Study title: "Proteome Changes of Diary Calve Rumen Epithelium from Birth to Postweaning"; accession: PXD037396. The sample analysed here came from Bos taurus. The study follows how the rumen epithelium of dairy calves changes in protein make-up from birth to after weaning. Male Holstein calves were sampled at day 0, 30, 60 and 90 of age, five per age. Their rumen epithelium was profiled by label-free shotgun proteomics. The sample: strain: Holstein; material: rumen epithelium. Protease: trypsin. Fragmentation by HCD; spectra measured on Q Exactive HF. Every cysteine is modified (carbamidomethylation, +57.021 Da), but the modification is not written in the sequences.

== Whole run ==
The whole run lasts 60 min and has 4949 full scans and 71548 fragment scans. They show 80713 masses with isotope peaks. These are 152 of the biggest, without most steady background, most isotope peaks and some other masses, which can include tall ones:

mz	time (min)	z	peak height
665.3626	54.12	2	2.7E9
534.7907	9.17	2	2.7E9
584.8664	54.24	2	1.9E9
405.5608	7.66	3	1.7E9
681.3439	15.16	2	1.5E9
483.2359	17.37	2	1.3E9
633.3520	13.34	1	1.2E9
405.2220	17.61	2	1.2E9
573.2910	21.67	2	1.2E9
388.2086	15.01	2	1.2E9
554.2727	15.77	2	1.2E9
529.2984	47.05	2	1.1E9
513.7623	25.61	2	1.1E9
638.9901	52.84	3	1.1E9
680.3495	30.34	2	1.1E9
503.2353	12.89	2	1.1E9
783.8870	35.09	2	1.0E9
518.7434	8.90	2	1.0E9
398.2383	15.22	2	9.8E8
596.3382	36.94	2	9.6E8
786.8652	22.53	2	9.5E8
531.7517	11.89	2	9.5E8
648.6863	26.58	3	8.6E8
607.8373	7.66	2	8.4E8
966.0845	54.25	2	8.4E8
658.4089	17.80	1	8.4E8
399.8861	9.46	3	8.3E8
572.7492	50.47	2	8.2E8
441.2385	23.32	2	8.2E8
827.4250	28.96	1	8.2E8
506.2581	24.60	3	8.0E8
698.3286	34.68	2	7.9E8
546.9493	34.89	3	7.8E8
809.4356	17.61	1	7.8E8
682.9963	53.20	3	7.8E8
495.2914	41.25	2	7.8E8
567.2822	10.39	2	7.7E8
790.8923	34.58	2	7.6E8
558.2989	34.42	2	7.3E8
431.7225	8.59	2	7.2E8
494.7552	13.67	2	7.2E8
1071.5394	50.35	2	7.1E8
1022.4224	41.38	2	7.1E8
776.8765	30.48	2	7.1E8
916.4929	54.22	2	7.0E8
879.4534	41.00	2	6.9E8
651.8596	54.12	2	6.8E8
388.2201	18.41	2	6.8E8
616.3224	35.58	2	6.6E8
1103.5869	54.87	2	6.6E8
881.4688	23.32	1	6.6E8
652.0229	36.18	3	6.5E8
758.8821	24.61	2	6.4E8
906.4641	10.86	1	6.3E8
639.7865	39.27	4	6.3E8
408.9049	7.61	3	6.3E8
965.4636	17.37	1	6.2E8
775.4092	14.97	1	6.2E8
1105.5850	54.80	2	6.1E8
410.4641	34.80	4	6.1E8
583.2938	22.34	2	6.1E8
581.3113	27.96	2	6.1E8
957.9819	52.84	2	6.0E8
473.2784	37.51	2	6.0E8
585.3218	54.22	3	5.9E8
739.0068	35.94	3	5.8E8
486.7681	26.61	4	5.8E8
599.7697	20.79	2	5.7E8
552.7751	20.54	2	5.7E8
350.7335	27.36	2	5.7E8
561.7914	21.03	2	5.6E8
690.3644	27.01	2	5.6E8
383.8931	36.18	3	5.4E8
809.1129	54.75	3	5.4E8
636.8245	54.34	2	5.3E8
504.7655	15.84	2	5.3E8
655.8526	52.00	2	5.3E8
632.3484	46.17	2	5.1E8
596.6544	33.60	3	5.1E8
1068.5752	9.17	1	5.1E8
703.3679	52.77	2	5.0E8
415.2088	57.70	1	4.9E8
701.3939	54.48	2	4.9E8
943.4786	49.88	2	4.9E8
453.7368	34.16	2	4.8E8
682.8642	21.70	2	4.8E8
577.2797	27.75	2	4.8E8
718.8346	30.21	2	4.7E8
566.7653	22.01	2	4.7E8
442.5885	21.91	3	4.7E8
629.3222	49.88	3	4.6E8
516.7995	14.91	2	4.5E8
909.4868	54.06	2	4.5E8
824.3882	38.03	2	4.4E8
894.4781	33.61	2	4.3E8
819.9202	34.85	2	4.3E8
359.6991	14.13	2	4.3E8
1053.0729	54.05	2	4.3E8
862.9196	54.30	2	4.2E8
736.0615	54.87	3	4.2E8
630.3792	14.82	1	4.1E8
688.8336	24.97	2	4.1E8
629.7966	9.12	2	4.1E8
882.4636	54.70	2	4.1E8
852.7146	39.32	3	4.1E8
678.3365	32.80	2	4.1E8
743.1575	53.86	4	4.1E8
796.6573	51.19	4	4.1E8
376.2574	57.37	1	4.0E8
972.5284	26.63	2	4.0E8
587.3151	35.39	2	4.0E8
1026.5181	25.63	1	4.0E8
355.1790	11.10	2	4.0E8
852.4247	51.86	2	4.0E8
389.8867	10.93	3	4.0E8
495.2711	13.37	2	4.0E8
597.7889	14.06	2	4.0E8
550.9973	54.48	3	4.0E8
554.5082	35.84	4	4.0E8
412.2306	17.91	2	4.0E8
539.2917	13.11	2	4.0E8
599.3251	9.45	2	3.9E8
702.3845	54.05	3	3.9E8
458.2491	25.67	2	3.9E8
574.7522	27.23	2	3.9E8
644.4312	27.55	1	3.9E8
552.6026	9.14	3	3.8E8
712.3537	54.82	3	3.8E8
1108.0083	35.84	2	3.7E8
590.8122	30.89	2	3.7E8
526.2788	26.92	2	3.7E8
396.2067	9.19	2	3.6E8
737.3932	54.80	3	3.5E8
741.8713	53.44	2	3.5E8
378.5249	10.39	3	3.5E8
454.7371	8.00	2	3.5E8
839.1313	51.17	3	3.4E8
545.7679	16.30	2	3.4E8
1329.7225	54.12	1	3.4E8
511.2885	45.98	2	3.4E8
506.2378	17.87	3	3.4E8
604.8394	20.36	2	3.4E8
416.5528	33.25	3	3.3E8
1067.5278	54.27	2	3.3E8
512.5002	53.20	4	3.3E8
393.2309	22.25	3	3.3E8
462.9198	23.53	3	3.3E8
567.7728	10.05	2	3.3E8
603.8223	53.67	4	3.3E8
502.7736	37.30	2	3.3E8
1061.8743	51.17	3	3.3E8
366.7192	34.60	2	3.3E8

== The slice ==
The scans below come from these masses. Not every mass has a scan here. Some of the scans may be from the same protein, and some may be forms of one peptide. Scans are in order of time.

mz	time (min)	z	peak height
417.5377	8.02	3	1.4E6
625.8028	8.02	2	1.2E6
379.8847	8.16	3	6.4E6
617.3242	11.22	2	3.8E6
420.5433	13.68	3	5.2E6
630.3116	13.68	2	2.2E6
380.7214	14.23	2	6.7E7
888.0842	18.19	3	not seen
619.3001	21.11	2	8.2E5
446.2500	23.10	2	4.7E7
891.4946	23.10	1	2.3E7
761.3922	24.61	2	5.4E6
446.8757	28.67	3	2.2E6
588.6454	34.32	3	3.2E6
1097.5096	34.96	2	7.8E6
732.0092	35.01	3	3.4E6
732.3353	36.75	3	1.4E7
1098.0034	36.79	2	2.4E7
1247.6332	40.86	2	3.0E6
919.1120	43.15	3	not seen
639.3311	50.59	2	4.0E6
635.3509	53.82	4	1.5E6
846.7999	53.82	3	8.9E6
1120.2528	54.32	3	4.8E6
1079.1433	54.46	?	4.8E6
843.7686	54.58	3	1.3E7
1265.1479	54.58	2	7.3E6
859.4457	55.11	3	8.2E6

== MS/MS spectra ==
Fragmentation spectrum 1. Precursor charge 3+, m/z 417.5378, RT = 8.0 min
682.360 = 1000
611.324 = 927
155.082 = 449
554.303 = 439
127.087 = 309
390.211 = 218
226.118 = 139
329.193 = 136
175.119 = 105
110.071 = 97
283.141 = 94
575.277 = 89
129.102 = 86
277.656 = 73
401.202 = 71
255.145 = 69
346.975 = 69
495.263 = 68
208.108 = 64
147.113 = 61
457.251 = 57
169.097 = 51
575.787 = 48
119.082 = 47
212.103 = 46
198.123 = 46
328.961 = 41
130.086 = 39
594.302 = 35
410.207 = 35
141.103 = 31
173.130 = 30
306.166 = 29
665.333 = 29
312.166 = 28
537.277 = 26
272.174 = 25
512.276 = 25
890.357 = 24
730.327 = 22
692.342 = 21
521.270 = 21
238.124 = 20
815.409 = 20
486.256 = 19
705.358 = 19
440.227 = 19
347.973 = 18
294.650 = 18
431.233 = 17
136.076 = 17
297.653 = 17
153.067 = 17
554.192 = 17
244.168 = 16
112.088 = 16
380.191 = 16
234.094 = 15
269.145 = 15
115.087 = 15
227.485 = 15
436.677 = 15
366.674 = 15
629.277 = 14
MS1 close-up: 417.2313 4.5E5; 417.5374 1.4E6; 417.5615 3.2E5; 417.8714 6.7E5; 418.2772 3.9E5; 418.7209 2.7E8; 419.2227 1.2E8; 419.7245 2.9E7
Proposed peptides:
* TCQRPSCTIK (probable)
Source protein: Ly6/PLAUR domain-containing protein 5 (LYPD5, A6QP04)
Peak assignments:
  147.113 y1
  521.270 y4
  705.358 y6
  431.233 y7^2
  495.263 y8^2
  575.277 y9^2
  730.327 b6
  890.357 b7
  129.102 y1-H2O
  130.086 y1-NH3
  486.256 y8-H2O^2
  436.677 b7-H2O^2
  112.088 imm. R-NH3

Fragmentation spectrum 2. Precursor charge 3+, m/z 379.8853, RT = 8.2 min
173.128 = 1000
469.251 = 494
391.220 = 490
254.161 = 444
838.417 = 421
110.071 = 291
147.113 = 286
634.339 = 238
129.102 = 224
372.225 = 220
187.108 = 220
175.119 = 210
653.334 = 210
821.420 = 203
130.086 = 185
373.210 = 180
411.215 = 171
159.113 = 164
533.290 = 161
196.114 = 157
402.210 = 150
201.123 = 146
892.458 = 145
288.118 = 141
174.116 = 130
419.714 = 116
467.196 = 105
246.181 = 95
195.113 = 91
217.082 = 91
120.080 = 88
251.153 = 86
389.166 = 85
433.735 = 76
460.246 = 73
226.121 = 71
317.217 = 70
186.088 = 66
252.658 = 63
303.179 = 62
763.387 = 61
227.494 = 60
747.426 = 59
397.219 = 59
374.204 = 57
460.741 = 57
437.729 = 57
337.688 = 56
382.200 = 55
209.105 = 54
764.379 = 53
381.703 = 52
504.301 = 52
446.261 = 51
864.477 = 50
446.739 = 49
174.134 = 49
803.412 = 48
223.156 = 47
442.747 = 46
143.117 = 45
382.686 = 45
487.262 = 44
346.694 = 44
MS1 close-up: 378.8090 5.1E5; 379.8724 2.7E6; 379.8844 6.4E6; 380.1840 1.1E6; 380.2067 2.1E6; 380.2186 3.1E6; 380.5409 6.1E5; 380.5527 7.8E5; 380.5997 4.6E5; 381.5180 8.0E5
Proposed peptides:
* RPHLTSEAVK (secure)
Source protein: EPS8 like 1 (EPS8L1, A0ABI0P7P4)
Peak assignments:
  147.113 y1
  246.181 y2
  317.217 y3
  159.113 y3^2
  446.261 y4
  533.290 y5
  634.339 y6
  747.426 y7
  442.747 y8^2
  254.161 b2
  391.220 b3
  196.114 b3^2
  504.301 b4
  252.658 b4^2
  303.179 b5^2
  346.694 b6^2
  821.420 b7
  411.215 b7^2
  892.458 b8
  446.739 b8^2
  129.102 y1-H2O
  130.086 y1-NH3
  433.735 y8-H2O^2
  373.210 b3-H2O
  187.108 b3-H2O^2
  337.688 b6-H2O^2
  803.412 b7-H2O
  402.210 b7-H2O^2
  437.729 b8-H2O^2
  487.262 b9-H2O^2
  374.204 precursor-NH3^3
  217.082 SE internal
  288.118 SEA internal
  389.166 TSEA internal
  110.071 imm. H

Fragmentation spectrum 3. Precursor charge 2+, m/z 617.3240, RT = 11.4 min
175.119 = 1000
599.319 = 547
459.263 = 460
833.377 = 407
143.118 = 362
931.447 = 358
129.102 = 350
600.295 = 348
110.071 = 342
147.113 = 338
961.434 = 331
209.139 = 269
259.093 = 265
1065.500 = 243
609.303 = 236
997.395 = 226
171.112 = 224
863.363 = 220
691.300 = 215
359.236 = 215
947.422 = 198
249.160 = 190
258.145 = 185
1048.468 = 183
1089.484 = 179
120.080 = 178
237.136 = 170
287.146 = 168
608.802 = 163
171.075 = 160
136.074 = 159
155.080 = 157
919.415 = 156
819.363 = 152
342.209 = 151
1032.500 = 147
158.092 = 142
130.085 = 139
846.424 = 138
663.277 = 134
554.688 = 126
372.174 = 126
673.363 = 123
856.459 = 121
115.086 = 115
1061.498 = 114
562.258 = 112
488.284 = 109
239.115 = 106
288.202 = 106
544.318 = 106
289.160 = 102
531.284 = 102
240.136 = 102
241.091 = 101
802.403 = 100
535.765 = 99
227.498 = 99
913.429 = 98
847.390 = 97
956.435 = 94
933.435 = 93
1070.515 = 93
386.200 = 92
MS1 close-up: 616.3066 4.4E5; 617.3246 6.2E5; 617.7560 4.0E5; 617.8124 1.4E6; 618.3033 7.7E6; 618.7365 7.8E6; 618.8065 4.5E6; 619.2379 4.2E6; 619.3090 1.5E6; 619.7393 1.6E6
Proposed peptides: unknown
Several fragments fit a peptide of similar m/z: FREEEQQLR/2 at m/z 617.81, with y1 175.119, y2 288.202, y4 544.318, b4 562.258, y5 673.363, b5 691.300, y6 802.403, b6 819.363, y7 931.447, b7 947.422

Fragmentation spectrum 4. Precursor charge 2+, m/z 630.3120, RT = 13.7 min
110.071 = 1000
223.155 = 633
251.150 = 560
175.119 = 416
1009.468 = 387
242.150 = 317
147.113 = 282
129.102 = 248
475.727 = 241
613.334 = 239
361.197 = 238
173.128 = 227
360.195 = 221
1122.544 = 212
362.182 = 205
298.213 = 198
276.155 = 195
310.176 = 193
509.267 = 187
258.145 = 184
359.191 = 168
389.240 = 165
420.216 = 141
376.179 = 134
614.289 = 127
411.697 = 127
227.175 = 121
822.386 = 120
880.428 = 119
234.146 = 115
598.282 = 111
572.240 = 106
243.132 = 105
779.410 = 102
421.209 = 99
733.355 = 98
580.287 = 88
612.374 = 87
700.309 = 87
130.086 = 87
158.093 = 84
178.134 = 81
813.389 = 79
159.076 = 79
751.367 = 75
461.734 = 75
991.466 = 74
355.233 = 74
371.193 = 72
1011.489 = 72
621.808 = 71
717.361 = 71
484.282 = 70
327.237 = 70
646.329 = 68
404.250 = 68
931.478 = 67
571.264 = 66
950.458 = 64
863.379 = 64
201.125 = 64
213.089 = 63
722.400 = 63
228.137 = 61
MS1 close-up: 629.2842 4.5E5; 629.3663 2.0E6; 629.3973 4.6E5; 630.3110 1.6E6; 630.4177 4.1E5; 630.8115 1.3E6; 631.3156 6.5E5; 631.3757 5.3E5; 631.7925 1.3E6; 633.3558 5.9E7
Proposed peptides:
* HLEFSHAQYK (secure)
Source protein: N-acetylneuraminate-9-phosphate synthase (NANS, Q1RMX7)
Peak assignments:
  147.113 y1
  310.176 y2
  509.267 y4
  646.329 y5
  733.355 y6
  880.428 y7
  1009.468 y8
  1122.544 y9
  251.150 b2
  614.289 b5
  376.179 b6^2
  822.386 b7
  411.697 b7^2
  950.458 b8
  475.727 b8^2
  129.102 y1-H2O
  130.086 y1-NH3
  421.209 y3-NH3
  991.466 y8-H2O
  362.182 b3-H2O
  223.155 a2
  621.808 precursor-NH3^2
  243.132 LE internal
  110.071 imm. H

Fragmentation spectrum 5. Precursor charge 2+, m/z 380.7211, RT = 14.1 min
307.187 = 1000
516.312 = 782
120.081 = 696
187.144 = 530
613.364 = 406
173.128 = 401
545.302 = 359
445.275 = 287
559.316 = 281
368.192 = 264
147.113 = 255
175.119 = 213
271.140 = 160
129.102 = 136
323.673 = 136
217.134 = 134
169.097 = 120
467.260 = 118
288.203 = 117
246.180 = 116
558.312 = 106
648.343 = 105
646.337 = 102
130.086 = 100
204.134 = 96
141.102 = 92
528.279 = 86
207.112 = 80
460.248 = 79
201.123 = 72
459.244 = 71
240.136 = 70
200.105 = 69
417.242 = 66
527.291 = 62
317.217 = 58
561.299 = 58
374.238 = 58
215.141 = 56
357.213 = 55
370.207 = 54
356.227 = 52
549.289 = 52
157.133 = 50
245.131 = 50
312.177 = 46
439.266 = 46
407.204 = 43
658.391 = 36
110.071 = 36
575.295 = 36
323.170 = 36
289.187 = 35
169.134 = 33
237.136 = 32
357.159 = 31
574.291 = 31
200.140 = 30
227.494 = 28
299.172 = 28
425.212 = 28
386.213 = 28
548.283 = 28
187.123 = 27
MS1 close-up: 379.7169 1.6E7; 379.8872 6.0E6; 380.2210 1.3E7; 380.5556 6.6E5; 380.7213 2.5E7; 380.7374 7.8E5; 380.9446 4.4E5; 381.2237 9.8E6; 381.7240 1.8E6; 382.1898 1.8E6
Proposed peptides:
* FPAAQVK (secure)
Source protein: Short-chain specific acyl-CoA dehydrogenase, mitochondrial (ACADS, Q3ZBF6)
Peak assignments:
  147.113 y1
  246.180 y2
  374.238 y3
  445.275 y4
  516.312 y5
  613.364 y6
  307.187 y6^2
  245.131 b2
  129.102 y1-H2O
  130.086 y1-NH3
  356.227 y3-H2O
  357.213 y3-NH3
  217.134 a2
  141.102 PA-CO internal
  169.097 PA internal
  271.140 AAQ internal
  299.172 AQV internal
  368.192 PAAQ internal
  370.207 AAQV internal
  467.260 PAAQV internal
  120.081 imm. F

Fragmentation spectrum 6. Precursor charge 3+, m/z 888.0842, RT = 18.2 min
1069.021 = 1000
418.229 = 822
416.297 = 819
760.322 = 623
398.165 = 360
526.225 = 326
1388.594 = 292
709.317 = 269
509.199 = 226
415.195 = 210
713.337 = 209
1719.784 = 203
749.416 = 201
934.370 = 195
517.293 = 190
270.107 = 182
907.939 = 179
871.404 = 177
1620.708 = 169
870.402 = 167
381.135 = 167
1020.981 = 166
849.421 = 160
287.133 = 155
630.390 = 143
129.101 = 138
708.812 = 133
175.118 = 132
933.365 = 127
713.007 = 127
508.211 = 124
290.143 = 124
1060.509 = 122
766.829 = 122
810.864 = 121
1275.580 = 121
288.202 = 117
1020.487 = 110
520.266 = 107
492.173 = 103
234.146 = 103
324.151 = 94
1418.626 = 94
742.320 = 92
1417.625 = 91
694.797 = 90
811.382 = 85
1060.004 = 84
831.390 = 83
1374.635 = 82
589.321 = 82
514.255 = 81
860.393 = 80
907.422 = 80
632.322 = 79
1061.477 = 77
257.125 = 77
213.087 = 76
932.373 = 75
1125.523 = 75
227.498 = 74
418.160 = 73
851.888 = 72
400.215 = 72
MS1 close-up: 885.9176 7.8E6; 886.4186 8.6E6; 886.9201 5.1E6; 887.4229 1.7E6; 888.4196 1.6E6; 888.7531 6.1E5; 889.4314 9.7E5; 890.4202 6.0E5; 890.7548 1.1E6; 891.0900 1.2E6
Proposed peptides:
* GPDQQPPEPVTKPCAENNADVPSSK (probable)
Source protein: Cell growth-regulating nucleolar protein (LYAR, A0AAA9RX06)
Peak assignments:
  234.146 y2
  418.229 y4
  517.293 y5
  632.322 y6
  1060.509 y10
  1388.594 y13
  694.797 y13^2
  1020.487 y19^2
  1069.021 y20^2
  270.107 b3
  398.165 b4
  526.225 b5
  129.101 y1-H2O
  400.215 y4-H2O
  1060.004 y20-H2O^2
  381.135 b4-NH3
  508.211 b5-H2O
  509.199 b5-NH3
  1020.981 y19^2 M+1

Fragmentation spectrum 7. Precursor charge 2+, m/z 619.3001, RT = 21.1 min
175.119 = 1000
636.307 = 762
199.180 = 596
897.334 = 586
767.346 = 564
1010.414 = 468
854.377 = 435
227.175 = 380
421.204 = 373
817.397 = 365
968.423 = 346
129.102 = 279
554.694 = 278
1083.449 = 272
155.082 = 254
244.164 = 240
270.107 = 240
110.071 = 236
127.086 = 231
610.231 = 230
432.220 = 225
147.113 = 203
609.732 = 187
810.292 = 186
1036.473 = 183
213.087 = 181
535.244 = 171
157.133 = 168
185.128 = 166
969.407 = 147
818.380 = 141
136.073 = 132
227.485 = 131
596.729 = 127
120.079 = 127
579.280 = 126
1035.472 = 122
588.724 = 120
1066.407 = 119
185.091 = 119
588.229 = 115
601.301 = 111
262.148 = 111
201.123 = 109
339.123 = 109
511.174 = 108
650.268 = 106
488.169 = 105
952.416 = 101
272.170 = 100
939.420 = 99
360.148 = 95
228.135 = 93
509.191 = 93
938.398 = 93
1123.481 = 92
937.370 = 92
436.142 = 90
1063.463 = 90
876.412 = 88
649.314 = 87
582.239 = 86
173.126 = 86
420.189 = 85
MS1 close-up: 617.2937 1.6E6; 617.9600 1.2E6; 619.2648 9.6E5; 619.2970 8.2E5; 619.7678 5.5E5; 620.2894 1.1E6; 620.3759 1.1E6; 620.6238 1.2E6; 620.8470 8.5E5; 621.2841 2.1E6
Proposed peptides:
* ILLSCDSASDR picked at isotope +1 (secure)
Source protein: Rho guanine nucleotide exchange factor 16 (ARHGEF16, A0AAF6DLE6)
Peak assignments:
  175.119 y1
  535.244 y5
  650.268 y6
  810.292 y7
  897.334 y8
  1010.414 y9
  1123.481 y10
  227.175 b2
  360.148 y3-NH3
  199.180 a2

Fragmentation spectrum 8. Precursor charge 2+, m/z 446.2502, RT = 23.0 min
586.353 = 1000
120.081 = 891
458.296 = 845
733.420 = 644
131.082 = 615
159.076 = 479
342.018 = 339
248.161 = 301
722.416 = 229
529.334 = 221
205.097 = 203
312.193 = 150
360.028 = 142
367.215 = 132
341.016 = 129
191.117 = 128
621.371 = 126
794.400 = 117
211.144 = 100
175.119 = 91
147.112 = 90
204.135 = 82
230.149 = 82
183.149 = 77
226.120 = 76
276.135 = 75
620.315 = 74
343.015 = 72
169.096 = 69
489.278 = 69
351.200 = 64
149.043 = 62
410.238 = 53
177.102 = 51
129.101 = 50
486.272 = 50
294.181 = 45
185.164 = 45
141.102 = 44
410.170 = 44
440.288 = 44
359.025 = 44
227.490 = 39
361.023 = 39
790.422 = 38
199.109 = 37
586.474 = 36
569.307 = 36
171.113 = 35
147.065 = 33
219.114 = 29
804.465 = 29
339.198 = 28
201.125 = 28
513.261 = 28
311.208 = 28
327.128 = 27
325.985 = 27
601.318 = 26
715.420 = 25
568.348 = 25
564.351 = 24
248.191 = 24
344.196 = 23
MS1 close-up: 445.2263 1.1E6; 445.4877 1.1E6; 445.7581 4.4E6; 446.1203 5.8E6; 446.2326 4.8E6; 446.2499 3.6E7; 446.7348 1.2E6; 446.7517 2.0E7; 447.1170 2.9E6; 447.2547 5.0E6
Proposed peptides:
* SAFGAPLTK (secure)
Source protein: Short-chain specific acyl-CoA dehydrogenase, mitochondrial (ACADS, Q3ZBF6)
Peak assignments:
  147.112 y1
  248.161 y2
  458.296 y4
  529.334 y5
  586.353 y6
  733.420 y7
  367.215 y7^2
  804.465 y8
  159.076 b2
  129.101 y1-H2O
  230.149 y2-H2O
  440.288 y4-H2O
  568.348 y6-H2O
  131.082 a2
  141.102 AP-CO internal
  169.096 AP internal
  177.102 FG-CO internal
  183.149 PL-CO internal
  191.117 AF-CO internal
  205.097 FG internal
  211.144 PL internal
  219.114 AF internal
  226.120 GAP internal
  276.135 AFG internal
  294.181 PLT-H2O internal
  312.193 PLT internal
  120.081 imm. F

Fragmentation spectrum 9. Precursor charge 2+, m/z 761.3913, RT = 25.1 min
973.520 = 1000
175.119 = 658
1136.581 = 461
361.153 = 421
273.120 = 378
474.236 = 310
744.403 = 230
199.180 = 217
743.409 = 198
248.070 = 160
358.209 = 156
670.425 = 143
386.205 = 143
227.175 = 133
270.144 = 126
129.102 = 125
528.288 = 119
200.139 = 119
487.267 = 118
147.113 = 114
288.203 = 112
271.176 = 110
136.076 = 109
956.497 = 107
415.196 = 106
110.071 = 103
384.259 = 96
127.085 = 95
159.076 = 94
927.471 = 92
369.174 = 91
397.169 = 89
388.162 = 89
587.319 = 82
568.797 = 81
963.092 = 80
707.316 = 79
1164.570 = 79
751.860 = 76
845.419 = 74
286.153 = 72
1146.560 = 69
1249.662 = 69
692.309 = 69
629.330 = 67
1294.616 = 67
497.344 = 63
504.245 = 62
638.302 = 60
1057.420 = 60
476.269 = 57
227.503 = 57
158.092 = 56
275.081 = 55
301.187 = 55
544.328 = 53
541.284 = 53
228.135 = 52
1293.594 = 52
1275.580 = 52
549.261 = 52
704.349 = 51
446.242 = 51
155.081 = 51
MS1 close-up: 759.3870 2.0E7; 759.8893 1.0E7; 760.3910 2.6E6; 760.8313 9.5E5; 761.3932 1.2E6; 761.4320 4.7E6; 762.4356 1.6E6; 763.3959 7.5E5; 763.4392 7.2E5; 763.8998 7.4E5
Proposed peptides:
* SANIYPNFRPNTK (probable)
Source protein: NADH dehydrogenase [ubiquinone] 1 beta subcomplex subunit 4 (NDUFB4, P48305)
Peak assignments:
  147.113 y1
  973.520 y8
  487.267 y8^2
  1136.581 y9
  568.797 y9^2
  1249.662 y10
  159.076 b2
  273.120 b3
  386.205 b4
  549.261 b5
  129.102 y1-H2O
  744.403 y6-H2O
  956.497 y8-NH3
  369.174 b4-NH3
  358.209 a4
  136.076 imm. Y

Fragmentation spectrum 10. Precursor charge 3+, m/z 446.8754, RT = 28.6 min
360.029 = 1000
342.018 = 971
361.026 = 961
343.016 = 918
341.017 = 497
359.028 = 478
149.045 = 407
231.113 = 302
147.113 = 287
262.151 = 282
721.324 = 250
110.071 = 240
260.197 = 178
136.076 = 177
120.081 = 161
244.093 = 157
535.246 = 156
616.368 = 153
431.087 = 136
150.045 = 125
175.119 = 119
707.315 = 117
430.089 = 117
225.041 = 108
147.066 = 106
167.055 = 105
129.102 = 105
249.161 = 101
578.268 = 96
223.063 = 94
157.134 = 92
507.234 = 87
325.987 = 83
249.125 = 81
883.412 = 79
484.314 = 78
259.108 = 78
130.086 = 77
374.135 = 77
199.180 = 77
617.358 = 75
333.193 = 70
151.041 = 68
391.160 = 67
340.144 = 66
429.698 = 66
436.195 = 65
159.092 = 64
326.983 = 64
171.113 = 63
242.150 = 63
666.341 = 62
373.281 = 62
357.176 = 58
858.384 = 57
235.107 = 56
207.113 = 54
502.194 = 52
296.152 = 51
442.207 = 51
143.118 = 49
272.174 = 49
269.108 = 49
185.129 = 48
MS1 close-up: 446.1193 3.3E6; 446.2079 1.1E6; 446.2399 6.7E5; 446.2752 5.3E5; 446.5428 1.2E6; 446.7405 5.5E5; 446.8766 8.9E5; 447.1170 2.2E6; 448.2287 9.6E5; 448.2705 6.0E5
Proposed peptides:
* ATAMSAVEAATCR (probable)
Source protein: Pyrroline-5-carboxylate reductase 3 (PYCR3, Q58D08)
Peak assignments:
  175.119 y1
  436.195 y3
  507.234 y4
  578.268 y5
  707.315 y6

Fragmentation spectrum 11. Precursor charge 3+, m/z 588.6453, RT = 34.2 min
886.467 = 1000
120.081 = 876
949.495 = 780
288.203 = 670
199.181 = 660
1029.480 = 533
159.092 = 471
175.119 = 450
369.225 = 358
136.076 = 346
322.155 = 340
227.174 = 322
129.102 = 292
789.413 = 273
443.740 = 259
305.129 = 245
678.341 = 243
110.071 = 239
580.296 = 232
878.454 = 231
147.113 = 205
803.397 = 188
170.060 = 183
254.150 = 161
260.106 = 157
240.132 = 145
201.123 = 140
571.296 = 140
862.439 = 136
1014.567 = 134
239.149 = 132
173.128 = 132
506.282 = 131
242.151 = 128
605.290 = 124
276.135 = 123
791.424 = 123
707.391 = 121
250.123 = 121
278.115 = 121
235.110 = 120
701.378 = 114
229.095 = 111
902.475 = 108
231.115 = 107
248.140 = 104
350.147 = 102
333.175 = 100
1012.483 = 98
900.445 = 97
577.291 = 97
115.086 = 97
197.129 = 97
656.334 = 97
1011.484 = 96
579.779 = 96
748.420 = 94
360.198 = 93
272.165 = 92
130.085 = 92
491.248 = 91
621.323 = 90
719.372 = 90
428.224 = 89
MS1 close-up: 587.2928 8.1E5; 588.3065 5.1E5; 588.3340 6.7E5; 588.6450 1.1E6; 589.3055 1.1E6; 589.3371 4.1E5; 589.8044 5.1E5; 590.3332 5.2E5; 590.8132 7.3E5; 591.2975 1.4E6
Proposed peptides:
* WYASLQKPPWHPPR picked at isotope +1 (secure)
Source protein: Translocator protein (TSPO, P30535)
Peak assignments:
  175.119 y1
  369.225 y3
  506.282 y4
  789.413 y6
  886.467 y7
  443.740 y7^2
  1014.567 y8
  707.391 y12^2
  350.147 b2
  322.155 a2
  110.071 imm. H
  136.076 imm. Y
  159.092 imm. W

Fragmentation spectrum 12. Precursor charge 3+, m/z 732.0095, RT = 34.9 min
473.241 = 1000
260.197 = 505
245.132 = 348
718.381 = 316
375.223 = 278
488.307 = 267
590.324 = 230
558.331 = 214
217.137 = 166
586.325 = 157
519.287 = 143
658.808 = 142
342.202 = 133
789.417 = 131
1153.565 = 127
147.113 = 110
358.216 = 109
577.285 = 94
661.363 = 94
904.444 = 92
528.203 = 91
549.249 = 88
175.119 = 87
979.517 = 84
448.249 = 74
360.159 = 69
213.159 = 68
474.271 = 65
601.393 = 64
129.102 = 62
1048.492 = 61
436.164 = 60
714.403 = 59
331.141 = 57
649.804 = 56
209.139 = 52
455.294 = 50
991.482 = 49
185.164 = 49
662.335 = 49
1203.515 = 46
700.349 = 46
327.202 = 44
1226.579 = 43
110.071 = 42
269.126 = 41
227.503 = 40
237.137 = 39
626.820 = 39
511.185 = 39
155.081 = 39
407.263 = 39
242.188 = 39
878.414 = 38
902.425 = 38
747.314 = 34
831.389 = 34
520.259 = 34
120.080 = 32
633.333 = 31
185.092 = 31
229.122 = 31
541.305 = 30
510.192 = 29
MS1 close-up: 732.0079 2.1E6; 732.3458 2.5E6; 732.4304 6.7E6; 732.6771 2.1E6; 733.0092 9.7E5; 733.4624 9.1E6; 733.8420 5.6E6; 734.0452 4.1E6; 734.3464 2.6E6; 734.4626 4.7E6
Proposed peptides:
* IGCFALSEPGNGSDAGAAATTAR (secure)
Source protein: Short-chain specific acyl-CoA dehydrogenase, mitochondrial (ACADS, Q3ZBF6)
Peak assignments:
  175.119 y1
  448.249 y4
  519.287 y5
  590.324 y6
  661.363 y7
  718.381 y8
  789.417 y9
  904.444 y10
  991.482 y11
  1048.492 y12
  658.808 y15^2
  331.141 b3
  549.249 b5
  662.335 b6
  878.414 b8
  649.804 y15-H2O^2
  269.126 PGN internal
  436.164 GCFA internal
  528.203 PGNGSD internal
  120.080 imm. F

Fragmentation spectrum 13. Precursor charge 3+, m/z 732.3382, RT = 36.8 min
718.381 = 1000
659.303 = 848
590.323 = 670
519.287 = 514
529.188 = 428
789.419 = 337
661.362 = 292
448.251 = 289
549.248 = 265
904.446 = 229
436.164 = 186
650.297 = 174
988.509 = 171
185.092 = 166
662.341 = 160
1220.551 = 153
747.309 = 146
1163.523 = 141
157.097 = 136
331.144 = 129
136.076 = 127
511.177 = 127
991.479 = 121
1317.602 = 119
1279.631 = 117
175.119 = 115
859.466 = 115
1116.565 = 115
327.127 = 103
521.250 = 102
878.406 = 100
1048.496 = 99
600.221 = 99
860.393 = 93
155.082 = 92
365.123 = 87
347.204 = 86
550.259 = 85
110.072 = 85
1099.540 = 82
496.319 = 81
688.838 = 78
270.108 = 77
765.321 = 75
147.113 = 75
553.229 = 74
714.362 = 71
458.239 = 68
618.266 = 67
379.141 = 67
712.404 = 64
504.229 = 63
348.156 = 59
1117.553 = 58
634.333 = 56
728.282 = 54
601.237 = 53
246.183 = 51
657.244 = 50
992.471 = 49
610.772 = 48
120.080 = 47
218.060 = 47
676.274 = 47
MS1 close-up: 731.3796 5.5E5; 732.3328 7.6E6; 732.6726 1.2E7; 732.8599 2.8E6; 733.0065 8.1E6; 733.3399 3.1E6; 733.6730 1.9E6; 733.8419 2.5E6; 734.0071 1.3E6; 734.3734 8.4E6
Compared with scan 12, this peptide measures about 0.99 Da heavier. Recurring here: that scan's y5, y6, y7, y8, y9, y10, y11 and y12. Shifted by that mass, divided by the ion's charge: that scan's y15^2 to 659.303.
Proposed peptides:
* IGCFALSEPGN(+0.98)GSDAGAAATTAR (secure)
Source protein: Short-chain specific acyl-CoA dehydrogenase, mitochondrial (ACADS, Q3ZBF6)
Peak assignments:
  175.119 y1
  347.204 y3
  448.251 y4
  519.287 y5
  590.323 y6
  661.362 y7
  718.381 y8
  789.419 y9
  904.446 y10
  991.479 y11
  1048.496 y12
  1163.523 y13
  1220.551 y14
  610.772 y14^2
  1317.602 y15
  659.303 y15^2
  331.144 b3
  549.248 b5
  878.406 b8
  650.297 y15-H2O^2
  860.393 b8-H2O
  521.250 a5
  155.082 PG internal
  218.060 GC internal
  270.108 PGN(+0.98) internal
  327.127 PGN(+0.98)G internal
  379.141 CFA internal
  436.164 GCFA internal
  529.188 PGN(+0.98)GSD internal
  120.080 imm. F

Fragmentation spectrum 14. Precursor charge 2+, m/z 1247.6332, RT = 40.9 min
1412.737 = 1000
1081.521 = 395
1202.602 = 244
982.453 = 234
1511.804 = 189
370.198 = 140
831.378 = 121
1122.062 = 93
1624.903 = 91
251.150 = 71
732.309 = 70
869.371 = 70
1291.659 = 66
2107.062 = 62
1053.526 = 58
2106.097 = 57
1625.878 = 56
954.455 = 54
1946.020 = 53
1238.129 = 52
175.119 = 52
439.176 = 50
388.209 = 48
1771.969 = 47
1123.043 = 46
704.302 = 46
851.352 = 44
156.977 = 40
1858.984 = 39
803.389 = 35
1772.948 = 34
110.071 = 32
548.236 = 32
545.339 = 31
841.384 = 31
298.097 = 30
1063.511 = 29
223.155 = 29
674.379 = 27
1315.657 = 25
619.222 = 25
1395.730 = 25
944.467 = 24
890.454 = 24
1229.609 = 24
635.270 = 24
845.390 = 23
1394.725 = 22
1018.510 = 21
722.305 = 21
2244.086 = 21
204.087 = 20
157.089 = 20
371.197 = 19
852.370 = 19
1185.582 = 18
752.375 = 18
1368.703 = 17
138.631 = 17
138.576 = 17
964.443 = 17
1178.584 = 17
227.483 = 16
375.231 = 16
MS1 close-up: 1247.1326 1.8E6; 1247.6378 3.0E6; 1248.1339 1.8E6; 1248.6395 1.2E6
Proposed peptides: no peptide assigned

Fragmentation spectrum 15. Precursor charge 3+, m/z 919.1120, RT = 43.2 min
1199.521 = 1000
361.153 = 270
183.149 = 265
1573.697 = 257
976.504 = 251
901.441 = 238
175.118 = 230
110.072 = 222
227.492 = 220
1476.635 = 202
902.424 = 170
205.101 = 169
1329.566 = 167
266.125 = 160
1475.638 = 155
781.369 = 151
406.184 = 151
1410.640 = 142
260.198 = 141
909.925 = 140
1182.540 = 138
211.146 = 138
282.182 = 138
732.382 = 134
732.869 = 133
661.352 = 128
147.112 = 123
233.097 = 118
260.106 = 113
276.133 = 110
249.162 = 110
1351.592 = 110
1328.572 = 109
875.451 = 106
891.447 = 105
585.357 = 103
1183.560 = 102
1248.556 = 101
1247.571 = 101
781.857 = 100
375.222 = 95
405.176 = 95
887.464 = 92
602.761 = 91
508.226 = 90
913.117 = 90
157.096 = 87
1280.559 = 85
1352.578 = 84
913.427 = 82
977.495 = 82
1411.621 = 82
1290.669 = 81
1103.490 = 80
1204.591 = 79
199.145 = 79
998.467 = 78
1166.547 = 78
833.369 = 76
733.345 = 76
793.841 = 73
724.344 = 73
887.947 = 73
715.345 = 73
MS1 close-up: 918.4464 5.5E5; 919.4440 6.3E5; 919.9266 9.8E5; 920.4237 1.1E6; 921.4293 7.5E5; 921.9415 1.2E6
Proposed peptides:
* ATMTQMEHHHLFSNITDVLSASQR picked at isotope +1 (probable)
Source protein: Rho guanine nucleotide exchange factor 16 (ARHGEF16, A0AAF6DLE6)
Peak assignments:
  175.118 y1
  661.352 y6
  875.451 y8
  976.504 y9
  1290.669 y12
  405.176 b4
  602.761 b10^2
  833.369 b14^2
  266.125 y5-NH3^2
  1166.547 y20-H2O^2
  276.133 a3
  110.072 imm. H

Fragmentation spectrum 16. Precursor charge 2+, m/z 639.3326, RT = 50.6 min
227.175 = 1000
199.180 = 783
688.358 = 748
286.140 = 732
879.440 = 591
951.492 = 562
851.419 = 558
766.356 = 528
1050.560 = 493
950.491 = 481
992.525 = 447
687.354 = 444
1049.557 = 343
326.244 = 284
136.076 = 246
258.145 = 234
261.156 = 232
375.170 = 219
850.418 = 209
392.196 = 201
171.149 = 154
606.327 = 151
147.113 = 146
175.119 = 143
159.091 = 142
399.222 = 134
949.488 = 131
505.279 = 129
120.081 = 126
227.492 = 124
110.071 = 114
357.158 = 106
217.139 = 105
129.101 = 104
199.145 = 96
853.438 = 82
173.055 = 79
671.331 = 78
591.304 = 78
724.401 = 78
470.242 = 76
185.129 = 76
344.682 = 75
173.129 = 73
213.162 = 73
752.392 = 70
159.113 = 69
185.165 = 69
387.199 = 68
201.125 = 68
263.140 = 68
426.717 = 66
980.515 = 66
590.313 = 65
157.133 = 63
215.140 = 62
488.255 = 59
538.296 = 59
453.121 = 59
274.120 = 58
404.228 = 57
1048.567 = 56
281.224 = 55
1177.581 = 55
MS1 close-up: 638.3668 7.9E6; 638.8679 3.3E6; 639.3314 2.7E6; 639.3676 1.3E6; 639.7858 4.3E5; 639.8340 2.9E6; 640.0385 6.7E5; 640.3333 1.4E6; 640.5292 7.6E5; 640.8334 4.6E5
Proposed peptides:
* DGIILCTLMNK (secure)
Source protein: Calponin-2 (CNN2, Q3SYU6)
Peak assignments:
  147.113 y1
  261.156 y2
  392.196 y3
  505.279 y4
  606.327 y5
  766.356 y6
  879.440 y7
  992.525 y8
  173.055 b2
  286.140 b3
  399.222 b4
  129.101 y1-H2O
  375.170 y3-NH3
  488.255 y4-NH3
  258.145 a3
Likely also present: LLVVYPWTQR/2 at m/z 637.87, with y1 175.119, b2 227.175, b3 326.244, y3 404.228, y5 687.354, y6 850.418, y7 949.488

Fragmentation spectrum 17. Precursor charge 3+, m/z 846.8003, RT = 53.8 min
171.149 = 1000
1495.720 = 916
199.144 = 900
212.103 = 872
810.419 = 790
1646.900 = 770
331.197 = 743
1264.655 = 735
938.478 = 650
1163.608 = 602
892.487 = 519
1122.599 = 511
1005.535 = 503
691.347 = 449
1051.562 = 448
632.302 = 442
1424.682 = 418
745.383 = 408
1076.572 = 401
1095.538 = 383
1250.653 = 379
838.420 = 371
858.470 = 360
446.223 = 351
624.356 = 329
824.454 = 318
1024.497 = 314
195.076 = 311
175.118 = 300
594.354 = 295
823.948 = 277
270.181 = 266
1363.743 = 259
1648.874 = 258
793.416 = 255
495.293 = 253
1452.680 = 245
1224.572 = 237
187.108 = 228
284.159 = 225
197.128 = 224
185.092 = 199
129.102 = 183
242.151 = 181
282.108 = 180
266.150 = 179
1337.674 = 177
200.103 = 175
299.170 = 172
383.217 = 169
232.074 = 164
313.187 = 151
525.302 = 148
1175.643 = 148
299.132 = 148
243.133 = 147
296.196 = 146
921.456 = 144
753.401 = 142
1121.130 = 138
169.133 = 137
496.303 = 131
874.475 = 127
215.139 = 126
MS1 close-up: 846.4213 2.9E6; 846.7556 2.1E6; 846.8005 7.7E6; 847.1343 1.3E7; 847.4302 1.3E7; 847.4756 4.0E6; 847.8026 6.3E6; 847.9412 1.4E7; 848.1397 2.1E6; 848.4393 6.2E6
Proposed peptides:
* NPSPVVAQVPSVLQALQGEGALAHR (secure)
Source protein: Pyrroline-5-carboxylate reductase 3 (PYCR3, Q58D08)
Peak assignments:
  175.118 y1
  383.217 y3
  496.303 y4
  624.356 y6
  753.401 y7
  810.419 y8
  938.478 y9
  1051.562 y10
  1122.599 y11
  1250.653 y12
  1363.743 y13
  1646.900 y16
  823.948 y16^2
  212.103 b2
  299.132 b3
  793.416 b8
  892.487 b9
  1076.572 b11
  1175.643 b12
  921.456 y9-NH3
  195.076 b2-NH3
  282.108 b3-NH3
  874.475 b9-H2O
  242.151 GAL internal
  266.150 SPV-H2O internal
  270.181 VVA internal
  284.159 SPV internal
  296.196 PVV internal
  299.170 VAQ internal
  313.187 LQA internal
  495.293 PVVAQ internal
  525.302 PSVLQ internal
  824.454 y16^2 M+1

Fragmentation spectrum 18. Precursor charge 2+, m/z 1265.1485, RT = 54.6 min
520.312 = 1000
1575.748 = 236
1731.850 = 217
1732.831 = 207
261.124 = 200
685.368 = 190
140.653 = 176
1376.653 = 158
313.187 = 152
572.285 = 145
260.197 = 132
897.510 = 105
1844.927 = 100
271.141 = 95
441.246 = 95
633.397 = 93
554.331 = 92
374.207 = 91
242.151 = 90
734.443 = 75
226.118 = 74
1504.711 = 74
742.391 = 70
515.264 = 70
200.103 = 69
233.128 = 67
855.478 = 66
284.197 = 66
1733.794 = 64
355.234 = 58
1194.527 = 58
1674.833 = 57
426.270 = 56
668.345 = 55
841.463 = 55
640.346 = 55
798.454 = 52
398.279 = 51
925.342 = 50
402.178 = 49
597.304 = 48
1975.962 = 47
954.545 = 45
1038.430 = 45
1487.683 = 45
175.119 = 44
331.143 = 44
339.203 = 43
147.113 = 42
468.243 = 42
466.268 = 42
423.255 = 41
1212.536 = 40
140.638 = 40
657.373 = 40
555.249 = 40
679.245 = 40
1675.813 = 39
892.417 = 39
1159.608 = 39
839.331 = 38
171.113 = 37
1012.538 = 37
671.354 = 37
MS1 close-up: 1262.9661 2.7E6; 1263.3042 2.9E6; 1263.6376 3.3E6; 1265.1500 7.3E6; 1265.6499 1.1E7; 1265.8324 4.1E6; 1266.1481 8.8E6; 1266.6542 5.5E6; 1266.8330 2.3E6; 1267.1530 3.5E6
Proposed peptides:
* IGIAAQMLGVAQGCFDYTIPYIK (secure)
Source protein: Short/branched chain specific acyl-CoA dehydrogenase, mitochondrial (ACADSB, Q5EAD4)
Peak assignments:
  147.113 y1
  260.197 y2
  423.255 y3
  520.312 y4
  633.397 y5
  734.443 y6
  897.510 y7
  1012.538 y8
  1159.608 y9
  1376.653 y11
  1504.711 y12
  1575.748 y13
  1674.833 y14
  1731.850 y15
  1844.927 y16
  1975.962 y17
  171.113 b2
  284.197 b3
  355.234 b4
  426.270 b5
  554.331 b6
  685.368 b7
  798.454 b8
  855.478 b9
  954.545 b10
  1487.683 y12-NH3
  668.345 b7-NH3
  398.279 a5
  657.373 a7
  200.103 AQ internal
  233.128 PY-CO internal
  242.151 GIA internal
  261.124 PY internal
  271.141 AAQ internal
  313.187 GIAA internal
  331.143 AQM internal
  374.207 IPY internal
  402.178 AAQM internal

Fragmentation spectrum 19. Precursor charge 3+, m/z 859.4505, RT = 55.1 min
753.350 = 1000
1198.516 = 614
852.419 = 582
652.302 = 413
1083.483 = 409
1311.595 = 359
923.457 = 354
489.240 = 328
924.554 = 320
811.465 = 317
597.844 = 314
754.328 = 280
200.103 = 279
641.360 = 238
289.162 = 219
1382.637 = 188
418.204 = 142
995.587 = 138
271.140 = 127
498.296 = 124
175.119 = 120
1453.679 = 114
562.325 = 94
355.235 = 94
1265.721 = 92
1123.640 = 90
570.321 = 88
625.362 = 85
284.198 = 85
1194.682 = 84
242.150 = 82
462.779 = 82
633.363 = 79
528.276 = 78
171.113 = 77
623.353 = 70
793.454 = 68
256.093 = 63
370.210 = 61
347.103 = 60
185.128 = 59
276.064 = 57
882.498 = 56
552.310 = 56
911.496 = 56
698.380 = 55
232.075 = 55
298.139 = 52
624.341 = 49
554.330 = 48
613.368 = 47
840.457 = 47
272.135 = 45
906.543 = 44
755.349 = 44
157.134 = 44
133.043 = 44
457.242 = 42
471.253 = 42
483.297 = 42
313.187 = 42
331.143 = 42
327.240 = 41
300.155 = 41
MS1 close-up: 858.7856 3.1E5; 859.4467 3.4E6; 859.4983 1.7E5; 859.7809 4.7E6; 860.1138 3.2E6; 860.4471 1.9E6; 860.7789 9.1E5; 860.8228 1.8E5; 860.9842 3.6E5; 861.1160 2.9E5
Proposed peptides:
* IGIASQALGIAQAALDCAVTYAENR (probable)
Source protein: Short-chain specific acyl-CoA dehydrogenase, mitochondrial (ACADS, Q3ZBF6)
Peak assignments:
  175.119 y1
  289.162 y2
  418.204 y3
  489.240 y4
  652.302 y5
  753.350 y6
  852.419 y7
  923.457 y8
  1083.483 y9
  1198.516 y10
  1311.595 y11
  1382.637 y12
  1453.679 y13
  171.113 b2
  284.198 b3
  355.235 b4
  570.321 b6
  641.360 b7
  811.465 b9
  924.554 b10
  995.587 b11
  1123.640 b12
  1194.682 b13
  1265.721 b14
  272.135 y2-NH3
  552.310 b6-H2O
  623.353 b7-H2O
  624.341 b7-NH3
  793.454 b9-H2O
  906.543 b10-H2O
  327.240 a4
  613.368 a7
  157.134 IA-CO internal
  185.128 IA internal
  200.103 QA internal
  232.075 CA internal
  242.150 GIA internal
  271.140 AQA internal
  276.064 DC internal
  300.155 ALD internal
  313.187 QAL internal
  331.143 CAV internal
  347.103 DCA internal
  370.210 QALG internal
  133.043 imm. C(cam)

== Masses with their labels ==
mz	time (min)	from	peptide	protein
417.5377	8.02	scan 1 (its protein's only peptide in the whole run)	TCQRPSCTIK	LYPD5 (rests on one peptide)
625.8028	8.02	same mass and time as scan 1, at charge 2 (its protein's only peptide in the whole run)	TCQRPSCTIK	LYPD5 (rests on one peptide)
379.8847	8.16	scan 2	RPHLTSEAVK	EPS8L1
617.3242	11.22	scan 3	unassigned	-
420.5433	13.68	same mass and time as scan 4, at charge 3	HLEFSHAQYK	NANS
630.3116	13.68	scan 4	HLEFSHAQYK	NANS
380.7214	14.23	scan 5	FPAAQVK	ACADS
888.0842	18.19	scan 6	GPDQQPPEPVTKPCAENNADVPSSK	LYAR
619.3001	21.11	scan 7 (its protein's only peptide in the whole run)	ILLSCDSASDR picked at isotope +1	ARHGEF16 (rests on one peptide)
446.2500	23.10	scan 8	SAFGAPLTK	ACADS
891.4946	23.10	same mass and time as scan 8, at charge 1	SAFGAPLTK	ACADS
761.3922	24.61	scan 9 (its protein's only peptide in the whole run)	SANIYPNFRPNTK	NDUFB4 (rests on one peptide)
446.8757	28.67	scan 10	ATAMSAVEAATCR	PYCR3
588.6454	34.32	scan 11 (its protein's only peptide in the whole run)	WYASLQKPPWHPPR picked at isotope +1	TSPO (rests on one peptide)
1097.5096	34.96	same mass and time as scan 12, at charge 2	IGCFALSEPGNGSDAGAAATTAR	ACADS
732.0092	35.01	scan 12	IGCFALSEPGNGSDAGAAATTAR	ACADS
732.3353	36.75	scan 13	IGCFALSEPGN(+0.98)GSDAGAAATTAR	ACADS
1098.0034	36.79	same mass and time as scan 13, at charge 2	IGCFALSEPGN(+0.98)GSDAGAAATTAR	ACADS
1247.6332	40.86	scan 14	unassigned	-
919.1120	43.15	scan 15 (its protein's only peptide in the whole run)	ATMTQMEHHHLFSNITDVLSASQR picked at isotope +1	ARHGEF16 (rests on one peptide)
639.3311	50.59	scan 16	DGIILCTLMNK	CNN2
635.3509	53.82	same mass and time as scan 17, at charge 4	NPSPVVAQVPSVLQALQGEGALAHR	PYCR3
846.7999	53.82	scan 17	NPSPVVAQVPSVLQALQGEGALAHR	PYCR3
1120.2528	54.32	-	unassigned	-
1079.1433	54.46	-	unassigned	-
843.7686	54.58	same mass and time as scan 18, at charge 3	IGIAAQMLGVAQGCFDYTIPYIK	ACADSB
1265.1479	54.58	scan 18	IGIAAQMLGVAQGCFDYTIPYIK	ACADSB
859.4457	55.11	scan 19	IGIASQALGIAQAALDCAVTYAENR	ACADS

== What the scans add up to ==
- Scans 5, 8, 12, 13 and 19: 4 peptides of Short-chain specific acyl-CoA dehydrogenase, mitochondrial (ACADS, Q3ZBF6). These scans cover residues 66-72, 149-171 and 273-306 of its 412 residues.
- Scans 7 and 15: 2 peptides of Rho guanine nucleotide exchange factor 16 (ARHGEF16, A0AAF6DLE6). These scans cover residues 316-339 and 596-606 of its 707 residues.
- Scans 10 and 17: 2 peptides of Pyrroline-5-carboxylate reductase 3 (PYCR3, Q58D08). These scans cover residues 257-269 and 276-300 of its 308 residues.